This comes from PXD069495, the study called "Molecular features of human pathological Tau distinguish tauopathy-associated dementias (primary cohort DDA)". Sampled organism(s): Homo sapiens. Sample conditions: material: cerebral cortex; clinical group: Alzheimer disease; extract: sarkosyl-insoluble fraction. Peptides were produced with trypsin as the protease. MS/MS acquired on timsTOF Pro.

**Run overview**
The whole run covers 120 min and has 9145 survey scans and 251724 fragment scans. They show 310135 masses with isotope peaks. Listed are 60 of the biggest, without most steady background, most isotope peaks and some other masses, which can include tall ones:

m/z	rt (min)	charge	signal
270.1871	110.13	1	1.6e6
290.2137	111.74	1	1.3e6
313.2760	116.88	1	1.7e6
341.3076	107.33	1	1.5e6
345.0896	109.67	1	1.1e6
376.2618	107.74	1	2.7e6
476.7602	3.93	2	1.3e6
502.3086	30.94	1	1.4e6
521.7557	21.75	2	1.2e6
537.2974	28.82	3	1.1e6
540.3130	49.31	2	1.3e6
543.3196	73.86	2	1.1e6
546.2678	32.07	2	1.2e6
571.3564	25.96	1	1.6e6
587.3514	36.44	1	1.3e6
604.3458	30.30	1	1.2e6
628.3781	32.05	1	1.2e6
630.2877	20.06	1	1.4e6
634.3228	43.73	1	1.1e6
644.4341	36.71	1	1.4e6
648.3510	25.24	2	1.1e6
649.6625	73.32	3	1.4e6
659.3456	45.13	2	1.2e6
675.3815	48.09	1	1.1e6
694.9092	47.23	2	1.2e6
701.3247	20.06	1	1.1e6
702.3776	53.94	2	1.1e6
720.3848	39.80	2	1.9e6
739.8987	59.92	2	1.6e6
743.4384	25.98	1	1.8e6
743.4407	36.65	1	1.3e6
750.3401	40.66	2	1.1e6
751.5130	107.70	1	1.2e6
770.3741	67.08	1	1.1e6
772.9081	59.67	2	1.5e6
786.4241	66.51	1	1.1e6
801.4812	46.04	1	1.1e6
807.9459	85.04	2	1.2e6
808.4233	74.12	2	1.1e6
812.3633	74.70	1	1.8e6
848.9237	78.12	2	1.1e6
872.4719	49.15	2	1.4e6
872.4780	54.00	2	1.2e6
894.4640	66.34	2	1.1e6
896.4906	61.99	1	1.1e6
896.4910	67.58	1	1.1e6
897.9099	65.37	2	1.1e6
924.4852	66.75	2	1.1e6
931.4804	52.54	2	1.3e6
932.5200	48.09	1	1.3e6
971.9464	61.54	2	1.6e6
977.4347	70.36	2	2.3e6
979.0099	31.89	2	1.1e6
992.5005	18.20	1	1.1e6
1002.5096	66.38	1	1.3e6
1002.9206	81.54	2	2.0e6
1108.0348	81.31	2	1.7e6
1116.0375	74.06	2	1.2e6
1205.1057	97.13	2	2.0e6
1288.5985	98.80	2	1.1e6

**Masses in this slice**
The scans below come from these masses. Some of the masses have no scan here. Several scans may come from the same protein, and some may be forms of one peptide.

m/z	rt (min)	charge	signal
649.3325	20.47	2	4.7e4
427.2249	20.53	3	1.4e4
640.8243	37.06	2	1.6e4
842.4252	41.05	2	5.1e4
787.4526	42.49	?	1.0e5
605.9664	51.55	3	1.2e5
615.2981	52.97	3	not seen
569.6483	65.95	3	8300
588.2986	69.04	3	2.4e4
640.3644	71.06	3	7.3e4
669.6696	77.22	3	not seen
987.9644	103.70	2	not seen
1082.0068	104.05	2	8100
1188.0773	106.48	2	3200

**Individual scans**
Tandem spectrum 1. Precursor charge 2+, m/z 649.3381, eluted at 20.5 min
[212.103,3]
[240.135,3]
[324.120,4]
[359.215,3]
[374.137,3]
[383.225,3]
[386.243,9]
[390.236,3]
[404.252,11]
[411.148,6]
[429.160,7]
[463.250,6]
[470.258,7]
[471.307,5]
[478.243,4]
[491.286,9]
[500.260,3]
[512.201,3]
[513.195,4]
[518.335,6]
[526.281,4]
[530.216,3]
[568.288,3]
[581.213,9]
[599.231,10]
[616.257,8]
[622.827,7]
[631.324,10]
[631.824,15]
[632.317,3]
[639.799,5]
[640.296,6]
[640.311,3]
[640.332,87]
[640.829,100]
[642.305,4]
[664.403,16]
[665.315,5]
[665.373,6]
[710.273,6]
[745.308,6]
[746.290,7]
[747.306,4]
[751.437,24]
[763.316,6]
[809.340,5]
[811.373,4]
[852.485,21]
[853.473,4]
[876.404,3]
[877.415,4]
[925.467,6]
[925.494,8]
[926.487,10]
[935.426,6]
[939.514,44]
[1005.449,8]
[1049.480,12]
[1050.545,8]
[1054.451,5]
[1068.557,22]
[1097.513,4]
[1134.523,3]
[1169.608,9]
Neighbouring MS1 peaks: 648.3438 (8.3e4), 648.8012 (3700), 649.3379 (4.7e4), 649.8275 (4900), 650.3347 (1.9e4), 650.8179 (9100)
Assignment: QTESTSFLEKK, 0.99
Assigned peaks: y3 (404.252), y5 (664.403), y6 (751.437), y7 (852.485), y8 (939.514), y8^2+ (470.258), y9 (1068.557), y10 (1169.608), y3-H2O (386.243), y9-H2O (1050.545), b2-H2O (212.103), b4-NH3 (429.160), b5-NH3 (530.216), b6-H2O (616.257), b8-H2O (876.404), b9-H2O (1005.449), b10-NH3 (1134.523), p-H2O^2+ (640.332), p-NH3^2+ (640.829)

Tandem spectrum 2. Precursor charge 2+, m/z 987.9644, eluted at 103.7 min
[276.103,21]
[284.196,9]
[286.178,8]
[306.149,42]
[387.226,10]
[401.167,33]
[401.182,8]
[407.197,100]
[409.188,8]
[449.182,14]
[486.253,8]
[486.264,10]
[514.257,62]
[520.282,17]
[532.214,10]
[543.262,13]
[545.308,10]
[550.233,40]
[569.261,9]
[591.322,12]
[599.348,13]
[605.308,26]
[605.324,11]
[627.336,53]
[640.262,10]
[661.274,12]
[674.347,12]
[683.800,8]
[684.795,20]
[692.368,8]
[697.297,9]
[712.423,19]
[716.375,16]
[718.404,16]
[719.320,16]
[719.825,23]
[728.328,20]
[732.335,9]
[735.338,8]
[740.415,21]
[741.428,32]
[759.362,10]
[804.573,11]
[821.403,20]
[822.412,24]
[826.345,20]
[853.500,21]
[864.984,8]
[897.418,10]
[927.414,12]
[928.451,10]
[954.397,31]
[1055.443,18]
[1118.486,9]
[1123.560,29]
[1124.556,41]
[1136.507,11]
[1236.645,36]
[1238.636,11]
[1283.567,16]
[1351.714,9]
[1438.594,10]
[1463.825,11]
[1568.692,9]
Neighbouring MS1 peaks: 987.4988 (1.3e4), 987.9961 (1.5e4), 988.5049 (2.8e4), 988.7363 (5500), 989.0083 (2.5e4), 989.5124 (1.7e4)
Assignment: FDWTFEQTVETAITC(pam)L, 0.99
Assigned peaks: y2 (306.149), y3 (407.197), y4 (520.282), y5 (591.322), y6 (692.368), y7 (821.403), b3 (449.182), b4 (550.233), b5 (697.297), b6 (826.345), b7 (954.397), b8 (1055.443), b10 (1283.567), y6-H2O (674.347), b4-H2O (532.214), b9-H2O (1136.507), b12-NH3 (1438.594), int(TAI) (286.178), int(TAIT) (387.226)

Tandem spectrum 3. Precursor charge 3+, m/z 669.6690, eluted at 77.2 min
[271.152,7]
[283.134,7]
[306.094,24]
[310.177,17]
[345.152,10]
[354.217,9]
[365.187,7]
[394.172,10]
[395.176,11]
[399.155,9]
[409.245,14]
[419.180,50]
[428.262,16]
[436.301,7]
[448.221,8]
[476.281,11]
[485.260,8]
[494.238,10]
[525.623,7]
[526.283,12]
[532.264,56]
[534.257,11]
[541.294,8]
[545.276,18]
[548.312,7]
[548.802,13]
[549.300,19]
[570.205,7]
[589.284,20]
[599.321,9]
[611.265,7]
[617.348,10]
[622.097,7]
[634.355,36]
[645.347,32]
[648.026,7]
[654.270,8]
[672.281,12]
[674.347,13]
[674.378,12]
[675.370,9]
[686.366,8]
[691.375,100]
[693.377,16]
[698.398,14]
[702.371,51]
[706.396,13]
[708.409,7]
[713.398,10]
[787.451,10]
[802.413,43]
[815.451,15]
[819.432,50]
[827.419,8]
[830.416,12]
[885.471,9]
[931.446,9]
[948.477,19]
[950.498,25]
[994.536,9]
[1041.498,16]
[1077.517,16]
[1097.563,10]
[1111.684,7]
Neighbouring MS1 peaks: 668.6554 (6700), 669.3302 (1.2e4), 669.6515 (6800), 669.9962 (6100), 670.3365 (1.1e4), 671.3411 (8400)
Assignment: C(pam)MILIGIDEEQGPQVYK, 0.99
Assigned peaks: y2 (310.177), y3 (409.245), y5 (634.355), y6 (691.375), y7 (819.432), y8 (948.477), y9 (1077.517), b2 (306.094), b3 (419.180), b4 (532.264), b5 (645.347), b6 (702.371), b7 (815.451), y6-NH3 (674.347), y7-NH3 (802.413), y8-NH3 (931.446), b9-H2O (1041.498), a5 (617.348), a6 (674.378)

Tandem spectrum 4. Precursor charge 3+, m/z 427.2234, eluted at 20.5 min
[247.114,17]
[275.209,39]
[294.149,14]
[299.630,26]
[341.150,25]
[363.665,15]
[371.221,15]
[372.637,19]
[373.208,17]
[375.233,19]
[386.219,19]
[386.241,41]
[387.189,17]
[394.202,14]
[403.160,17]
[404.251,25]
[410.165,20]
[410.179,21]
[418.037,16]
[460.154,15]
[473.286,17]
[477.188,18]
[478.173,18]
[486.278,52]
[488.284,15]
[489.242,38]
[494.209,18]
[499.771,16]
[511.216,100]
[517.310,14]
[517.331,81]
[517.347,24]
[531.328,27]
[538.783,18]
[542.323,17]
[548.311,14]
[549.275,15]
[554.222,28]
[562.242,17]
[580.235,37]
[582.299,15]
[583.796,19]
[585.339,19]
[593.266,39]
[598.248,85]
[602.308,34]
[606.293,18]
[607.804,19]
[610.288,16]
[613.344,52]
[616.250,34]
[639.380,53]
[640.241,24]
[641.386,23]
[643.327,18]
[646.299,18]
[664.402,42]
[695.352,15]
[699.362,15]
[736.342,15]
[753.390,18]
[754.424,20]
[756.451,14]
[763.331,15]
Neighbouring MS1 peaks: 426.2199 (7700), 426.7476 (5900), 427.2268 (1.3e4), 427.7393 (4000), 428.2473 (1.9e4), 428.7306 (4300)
Assignment: QTES(-h2o)TSFLEKK, 0.25; QT(-h2o)ESTSFLEKK, 0.25; QTEST(-h2o)SFLEKK, 0.20; QTE(-h2o)STSFLEKK, 0.10; another sequence or form, 0.20
Too few site-determining ions to place the modification firmly.
Assigned peaks for the first candidate: y2 (275.209), y3 (404.251), y4 (517.331), y5 (664.402), b6 (616.250), b7 (763.331), y3-H2O (386.241), b3-H2O (341.150), b4-H2O (410.165), b5-H2O (511.216), b6-H2O (598.248)

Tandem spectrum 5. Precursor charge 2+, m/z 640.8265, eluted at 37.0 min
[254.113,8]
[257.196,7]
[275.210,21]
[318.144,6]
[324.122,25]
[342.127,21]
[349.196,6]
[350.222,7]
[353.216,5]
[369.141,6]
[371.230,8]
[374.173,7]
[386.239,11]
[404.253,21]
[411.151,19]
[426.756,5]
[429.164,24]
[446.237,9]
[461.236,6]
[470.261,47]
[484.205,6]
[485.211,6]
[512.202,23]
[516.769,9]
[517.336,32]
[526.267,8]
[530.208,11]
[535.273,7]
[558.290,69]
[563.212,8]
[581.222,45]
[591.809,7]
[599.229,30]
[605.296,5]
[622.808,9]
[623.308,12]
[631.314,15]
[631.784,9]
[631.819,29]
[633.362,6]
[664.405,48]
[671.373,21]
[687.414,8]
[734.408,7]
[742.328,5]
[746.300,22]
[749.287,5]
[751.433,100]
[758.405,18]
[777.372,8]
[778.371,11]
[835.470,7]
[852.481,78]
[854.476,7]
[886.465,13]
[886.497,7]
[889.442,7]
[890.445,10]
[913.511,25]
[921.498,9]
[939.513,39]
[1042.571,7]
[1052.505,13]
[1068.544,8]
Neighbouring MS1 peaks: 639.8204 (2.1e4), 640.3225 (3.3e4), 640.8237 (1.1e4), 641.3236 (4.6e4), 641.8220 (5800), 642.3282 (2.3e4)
Compared with scan 1, the neutral mass is about 17.02 Da lighter. Recurring here: that scan's y3, y5, y6, y7, y8, y8^2+ and y9.
Assignment: (pyro)-QTESTSFLEKK, 0.99
Assigned peaks: y2 (275.210), y3 (404.253), y4 (517.336), y5 (664.405), y6 (751.433), y7 (852.481), y8 (939.513), y8^2+ (470.261), y9 (1068.544), b3 (342.127), b4 (429.164), b5 (530.208), y2-H2O (257.196), y3-H2O (386.239), y6-NH3 (734.408), y7-NH3 (835.470), y8-H2O (921.498), y9-NH3^2+ (526.267), b3-H2O (324.122), b4-H2O (411.151), b5-H2O (512.202), b6-H2O (599.229), b7-H2O (746.300), p-H2O^2+ (631.819), int(LEK-H2O) (353.216), int(LEK) (371.230)

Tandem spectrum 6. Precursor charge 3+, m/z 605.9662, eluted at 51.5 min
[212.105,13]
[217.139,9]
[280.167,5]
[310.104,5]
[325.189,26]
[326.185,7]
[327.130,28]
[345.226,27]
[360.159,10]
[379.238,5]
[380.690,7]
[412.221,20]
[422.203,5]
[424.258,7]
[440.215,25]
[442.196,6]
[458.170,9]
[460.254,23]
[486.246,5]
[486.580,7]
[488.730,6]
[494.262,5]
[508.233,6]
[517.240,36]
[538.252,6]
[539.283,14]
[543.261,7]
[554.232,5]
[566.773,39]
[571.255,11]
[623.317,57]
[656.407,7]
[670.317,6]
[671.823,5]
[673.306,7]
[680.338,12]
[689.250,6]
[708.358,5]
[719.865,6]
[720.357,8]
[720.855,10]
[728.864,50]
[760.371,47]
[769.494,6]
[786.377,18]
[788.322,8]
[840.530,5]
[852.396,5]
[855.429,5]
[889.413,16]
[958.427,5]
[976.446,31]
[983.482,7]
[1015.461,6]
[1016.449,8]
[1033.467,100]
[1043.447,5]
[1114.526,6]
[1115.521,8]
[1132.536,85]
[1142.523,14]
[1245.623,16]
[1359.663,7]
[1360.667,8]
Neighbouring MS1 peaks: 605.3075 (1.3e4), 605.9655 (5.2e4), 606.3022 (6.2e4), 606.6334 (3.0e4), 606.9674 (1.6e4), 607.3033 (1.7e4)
Assignment: IMDPNIVGSEHYDVAR, 0.99
Assigned peaks: y3 (345.226), y4 (460.254), y5 (623.317), y6 (760.371), y6^2+ (380.690), y7 (889.413), y8 (976.446), y8^2+ (488.730), y9 (1033.467), y9^2+ (517.240), y10 (1132.536), y10^2+ (566.773), y11 (1245.623), y12 (1359.663), y12^2+ (680.338), y13^2+ (728.864), y13^3+ (486.246), y14^2+ (786.377), b3 (360.159), b5 (571.255), y8-H2O (958.427), y9-H2O (1015.461), y9-NH3 (1016.449), y9-H2O^2+ (508.233), y10-H2O (1114.526), y10-NH3 (1115.521), y12-NH3^2+ (671.823), y13-H2O^2+ (719.865), y13-NH3^2+ (720.357), b5-NH3 (554.232), a2 (217.139), a5 (543.261), int(PN) (212.105), int(PNI) (325.189), int(DPN) (327.130), int(PNIV) (424.258), int(DPNI) (440.215), int(MDPN) (458.170), y13^3+ iso1 (486.580), y13-NH3^2+ iso1 (720.855), y12 iso1 (1360.667)

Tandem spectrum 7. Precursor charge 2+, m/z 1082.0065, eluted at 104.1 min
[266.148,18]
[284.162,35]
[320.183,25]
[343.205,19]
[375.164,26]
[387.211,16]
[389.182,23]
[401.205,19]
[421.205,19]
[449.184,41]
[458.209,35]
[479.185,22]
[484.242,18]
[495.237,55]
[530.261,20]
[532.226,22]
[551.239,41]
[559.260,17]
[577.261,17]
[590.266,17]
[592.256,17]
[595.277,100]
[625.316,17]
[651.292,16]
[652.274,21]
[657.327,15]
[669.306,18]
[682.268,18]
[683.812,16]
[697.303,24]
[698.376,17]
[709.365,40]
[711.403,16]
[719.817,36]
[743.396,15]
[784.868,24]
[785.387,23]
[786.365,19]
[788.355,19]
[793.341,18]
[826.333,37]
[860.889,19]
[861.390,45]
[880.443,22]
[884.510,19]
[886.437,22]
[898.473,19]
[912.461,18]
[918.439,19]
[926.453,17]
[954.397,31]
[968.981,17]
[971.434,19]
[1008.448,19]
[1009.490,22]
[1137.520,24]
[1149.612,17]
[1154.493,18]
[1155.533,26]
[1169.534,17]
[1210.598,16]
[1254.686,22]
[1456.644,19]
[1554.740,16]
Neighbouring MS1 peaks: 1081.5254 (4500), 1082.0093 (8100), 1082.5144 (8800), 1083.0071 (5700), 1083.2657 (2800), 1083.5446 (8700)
Against scan 2, the neutral mass is about 188.08 Da heavier. Recurring here: scan 2's b3, b5, b6 and b7. Shifted by that mass: that scan's y3 to 595.277 (y5 here), y6 to 880.443 (y8 here), y7 to 1009.490 (y9 here).
Assignment: FDWTFEQTVETAITC(pam)LST, 0.90
Assigned peaks: y3 (320.183), y5 (595.277), y8 (880.443), y9 (1009.490), b3 (449.184), b5 (697.303), b6 (826.333), b7 (954.397), b9 (1154.493), y5-H2O (577.261), b4-H2O (532.226), a5 (669.306), int(VETA) (401.205)

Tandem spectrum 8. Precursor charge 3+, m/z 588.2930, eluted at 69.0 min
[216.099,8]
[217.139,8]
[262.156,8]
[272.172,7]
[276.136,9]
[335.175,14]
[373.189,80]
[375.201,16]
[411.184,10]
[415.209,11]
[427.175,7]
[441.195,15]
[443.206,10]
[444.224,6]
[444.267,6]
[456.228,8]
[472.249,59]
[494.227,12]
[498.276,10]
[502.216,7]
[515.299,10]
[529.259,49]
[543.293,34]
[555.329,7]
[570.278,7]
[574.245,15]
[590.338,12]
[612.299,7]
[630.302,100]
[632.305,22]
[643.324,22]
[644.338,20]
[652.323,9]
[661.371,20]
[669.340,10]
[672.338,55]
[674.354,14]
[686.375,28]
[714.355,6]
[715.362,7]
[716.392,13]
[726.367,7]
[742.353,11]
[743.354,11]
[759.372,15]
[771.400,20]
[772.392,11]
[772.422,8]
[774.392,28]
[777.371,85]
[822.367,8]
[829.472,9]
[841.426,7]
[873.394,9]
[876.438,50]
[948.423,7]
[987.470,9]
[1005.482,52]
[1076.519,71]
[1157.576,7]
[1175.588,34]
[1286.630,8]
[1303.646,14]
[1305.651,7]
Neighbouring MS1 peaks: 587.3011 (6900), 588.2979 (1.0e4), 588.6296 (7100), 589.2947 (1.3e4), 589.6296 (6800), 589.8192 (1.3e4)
Assignment: SQPFQVAEVFTGHMGK, 0.99
Assigned peaks: y3 (335.175), y5 (529.259), y6 (630.302), y7 (777.371), y8 (876.438), y9 (1005.482), y10 (1076.519), y11 (1175.588), y12 (1303.646), y12^2+ (652.323), y14^2+ (774.392), b2 (216.099), y9-H2O (987.470), y11-H2O (1157.576), y12-NH3 (1286.630), y12-H2O^2+ (643.324), b6-H2O (669.340), int(FQ) (276.136), int(QPF) (373.189), int(FQV) (375.201), int(TGHM) (427.175), int(FTGH) (443.206), int(PFQVA) (543.293), int(PFQVAE) (672.338)

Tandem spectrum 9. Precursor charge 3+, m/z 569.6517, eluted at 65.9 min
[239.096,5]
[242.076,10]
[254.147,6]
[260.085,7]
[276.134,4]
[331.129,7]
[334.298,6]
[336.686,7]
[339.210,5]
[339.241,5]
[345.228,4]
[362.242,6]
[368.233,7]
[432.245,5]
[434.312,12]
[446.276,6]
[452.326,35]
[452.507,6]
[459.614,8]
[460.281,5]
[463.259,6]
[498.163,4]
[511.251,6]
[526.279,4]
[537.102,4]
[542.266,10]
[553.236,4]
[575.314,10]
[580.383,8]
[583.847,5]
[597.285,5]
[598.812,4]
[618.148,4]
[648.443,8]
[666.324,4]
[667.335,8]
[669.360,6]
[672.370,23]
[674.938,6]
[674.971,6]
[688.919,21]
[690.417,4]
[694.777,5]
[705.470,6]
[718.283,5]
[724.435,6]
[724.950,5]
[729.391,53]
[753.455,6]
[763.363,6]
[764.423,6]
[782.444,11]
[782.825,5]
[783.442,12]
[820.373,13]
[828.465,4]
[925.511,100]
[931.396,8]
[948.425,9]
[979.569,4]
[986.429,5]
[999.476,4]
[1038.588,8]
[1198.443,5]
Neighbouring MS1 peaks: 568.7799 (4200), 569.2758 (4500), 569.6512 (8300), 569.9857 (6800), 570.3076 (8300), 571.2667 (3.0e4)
Assignment: DSGAPIKIPVGPETLGR, 0.99
Assigned peaks: y3 (345.228), y4 (446.276), y5 (575.314), y6 (672.370), y6^2+ (336.686), y7 (729.391), y8 (828.465), y9 (925.511), y9^2+ (463.259), y10 (1038.588), y11^2+ (583.847), y13^2+ (688.919), y14^2+ (724.435), b3 (260.085), b4 (331.129), b7 (669.360), b8 (782.444), b3-H2O (242.076), b8-H2O (764.423), int(PIK) (339.241), int(PIKI) (452.326), int(PIKIPV) (648.443)

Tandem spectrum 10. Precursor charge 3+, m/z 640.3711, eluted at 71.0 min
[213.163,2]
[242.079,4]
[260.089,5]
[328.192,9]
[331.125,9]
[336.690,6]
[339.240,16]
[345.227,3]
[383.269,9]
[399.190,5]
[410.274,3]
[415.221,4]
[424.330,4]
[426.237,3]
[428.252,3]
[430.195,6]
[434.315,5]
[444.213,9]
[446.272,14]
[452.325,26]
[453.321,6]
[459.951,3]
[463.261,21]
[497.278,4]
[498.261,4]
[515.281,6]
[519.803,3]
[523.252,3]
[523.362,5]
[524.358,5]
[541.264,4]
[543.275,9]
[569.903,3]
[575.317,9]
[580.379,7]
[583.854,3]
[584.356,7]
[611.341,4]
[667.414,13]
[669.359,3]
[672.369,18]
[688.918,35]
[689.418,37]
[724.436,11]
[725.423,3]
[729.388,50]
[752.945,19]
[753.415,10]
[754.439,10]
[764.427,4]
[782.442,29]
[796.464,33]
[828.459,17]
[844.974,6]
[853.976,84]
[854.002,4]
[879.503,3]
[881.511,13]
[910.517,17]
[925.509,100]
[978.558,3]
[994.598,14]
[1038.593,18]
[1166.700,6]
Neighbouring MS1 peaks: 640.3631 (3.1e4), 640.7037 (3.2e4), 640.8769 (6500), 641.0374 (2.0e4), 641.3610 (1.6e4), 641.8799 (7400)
Relative to scan 9, this peptide measures about 212.16 Da heavier. Shared peaks include that scan's y7, y8, y9, y9^2+, y10, y11^2+, y13^2+ and y14^2+. Moved by the same mass: that scan's b4 to 543.275 (b6 here), b7 to 881.511 (b9 here), b8 to 994.598 (b10 here).
Assignment: VLDSGAPIKIPVGPETLGR, 0.99
Assigned peaks: y3 (345.227), y4 (446.272), y5 (575.317), y6 (672.369), y6^2+ (336.690), y7 (729.388), y8 (828.459), y9 (925.509), y9^2+ (463.261), y10 (1038.593), y10^2+ (519.803), y11 (1166.700), y11^2+ (583.854), y13^2+ (688.918), y14^2+ (724.436), y15^2+ (752.945), y16^2+ (796.464), y17^2+ (853.976), y18^2+ (910.517), b2 (213.163), b3 (328.192), b4 (415.221), b6 (543.275), b8 (753.415), b9 (881.511), b10 (994.598), y17-H2O^2+ (844.974), a6 (515.281), a8 (725.423), int(DSG-H2O) (242.079), int(DSG) (260.089), int(DSGA) (331.125), int(PIK) (339.240), int(APIK) (410.274), int(PIKI) (452.325), y13^2+ iso1 (689.418)

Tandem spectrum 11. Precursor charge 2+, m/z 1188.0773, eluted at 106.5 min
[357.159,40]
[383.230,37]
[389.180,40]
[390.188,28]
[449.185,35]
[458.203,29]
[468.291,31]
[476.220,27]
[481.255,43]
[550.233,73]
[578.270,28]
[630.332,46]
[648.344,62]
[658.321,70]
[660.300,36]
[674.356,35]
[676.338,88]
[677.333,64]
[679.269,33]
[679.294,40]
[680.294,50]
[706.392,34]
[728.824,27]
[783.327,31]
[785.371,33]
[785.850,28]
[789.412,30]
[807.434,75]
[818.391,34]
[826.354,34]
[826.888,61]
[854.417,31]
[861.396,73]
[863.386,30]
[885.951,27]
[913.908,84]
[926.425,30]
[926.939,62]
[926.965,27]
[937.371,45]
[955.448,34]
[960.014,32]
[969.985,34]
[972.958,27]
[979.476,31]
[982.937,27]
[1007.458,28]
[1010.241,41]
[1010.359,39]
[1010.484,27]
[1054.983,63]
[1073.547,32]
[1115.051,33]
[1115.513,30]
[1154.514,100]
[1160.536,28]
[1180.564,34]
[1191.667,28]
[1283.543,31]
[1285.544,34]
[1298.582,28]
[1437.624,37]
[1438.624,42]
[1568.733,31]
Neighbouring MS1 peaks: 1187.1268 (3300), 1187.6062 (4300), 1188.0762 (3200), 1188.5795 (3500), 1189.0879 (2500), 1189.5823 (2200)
Relative to scan 7, this peptide measures about 212.14 Da heavier. Recurring here: scan 7's b3 and b9. Moved by the same mass: scan 7's y5 to 807.434 (y7 here).
Assignment: FDWTFEQTVETAITC(pam)LSTVL, 0.90
Assigned peaks: y6 (706.392), y7 (807.434), b3 (449.185), b4 (550.233), b6 (826.354), b9 (1154.514), b10 (1283.543), b13 (1568.733), y7-H2O (789.412), b5-H2O (679.294), b7-NH3 (937.371), b12-H2O (1437.624), b12-NH3 (1438.624), int(TC(pam)LS) (476.220)

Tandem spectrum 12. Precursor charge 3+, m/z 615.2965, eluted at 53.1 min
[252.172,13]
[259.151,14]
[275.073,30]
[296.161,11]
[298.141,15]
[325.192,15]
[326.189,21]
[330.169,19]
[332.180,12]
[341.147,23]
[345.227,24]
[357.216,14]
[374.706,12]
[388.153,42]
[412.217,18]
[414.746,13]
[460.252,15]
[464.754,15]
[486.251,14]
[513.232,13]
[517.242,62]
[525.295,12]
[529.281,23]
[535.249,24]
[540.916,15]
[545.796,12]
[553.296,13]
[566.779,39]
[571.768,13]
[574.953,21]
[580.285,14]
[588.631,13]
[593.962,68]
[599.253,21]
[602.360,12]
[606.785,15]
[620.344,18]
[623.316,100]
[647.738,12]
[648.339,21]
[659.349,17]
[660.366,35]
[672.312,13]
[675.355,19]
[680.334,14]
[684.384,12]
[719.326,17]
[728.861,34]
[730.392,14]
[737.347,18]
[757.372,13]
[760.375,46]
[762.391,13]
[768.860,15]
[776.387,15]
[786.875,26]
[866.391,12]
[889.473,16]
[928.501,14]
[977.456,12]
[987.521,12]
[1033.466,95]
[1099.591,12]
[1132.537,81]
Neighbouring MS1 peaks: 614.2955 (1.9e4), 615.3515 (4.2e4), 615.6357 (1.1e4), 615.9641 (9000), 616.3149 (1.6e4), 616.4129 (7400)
Against scan 6, the neutral mass is about 27.99 Da heavier. Shared peaks include scan 6's y5, y6, y9, y9^2+, y10, y10^2+, y12^2+ and y13^2+. Moved by the same mass: that scan's b3 to 388.153, b5 to 599.253.
Assignment: (fo)-IMDPNIVGSEHYDVAR, 0.90
Assigned peaks: y3 (345.227), y4 (460.252), y5 (623.316), y6 (760.375), y9 (1033.466), y9^2+ (517.242), y10 (1132.537), y10^2+ (566.779), y12^2+ (680.334), y13^2+ (728.861), b3 (388.153), b5 (599.253), int(IVGS) (357.216)

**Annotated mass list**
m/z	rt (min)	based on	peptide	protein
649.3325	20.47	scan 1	QTESTSFLEKK	PSMA6
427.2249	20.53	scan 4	QTES(-h2o)TSFLEKK (only a guess)	PSMA6, if the peptide is right
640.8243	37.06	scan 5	(pyro)-QTESTSFLEKK	PSMA6
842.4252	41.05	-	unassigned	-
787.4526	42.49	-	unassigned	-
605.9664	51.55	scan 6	IMDPNIVGSEHYDVAR	ATP5F1B
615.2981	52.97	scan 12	(fo)-IMDPNIVGSEHYDVAR	ATP5F1B
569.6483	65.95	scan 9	DSGAPIKIPVGPETLGR	ATP5F1B
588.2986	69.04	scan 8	SQPFQVAEVFTGHMGK	ATP5F1B
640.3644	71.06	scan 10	VLDSGAPIKIPVGPETLGR	ATP5F1B
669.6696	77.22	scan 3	C(pam)MILIGIDEEQGPQVYK	PSMA6
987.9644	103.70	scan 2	FDWTFEQTVETAITC(pam)L	PSMA6
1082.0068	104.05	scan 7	FDWTFEQTVETAITC(pam)LST	PSMA6
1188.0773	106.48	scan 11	FDWTFEQTVETAITC(pam)LSTVL	PSMA6

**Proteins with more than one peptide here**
- Scans 1, 2, 3, 5, 7 and 11: 5 peptides of Proteasome subunit alpha type-6 (PSMA6, P60900). These scans cover residues 137-153, 172-182 and 187-206 of its 246 residues. Scan 4 may belong here too.
- Scans 6, 8, 9, 10 and 12: 4 peptides of ATP synthase F(1) complex subunit beta, mitochondrial (ATP5F1B, P06576). These scans cover residues 125-143, 407-422 and 465-480 of its 529 residues.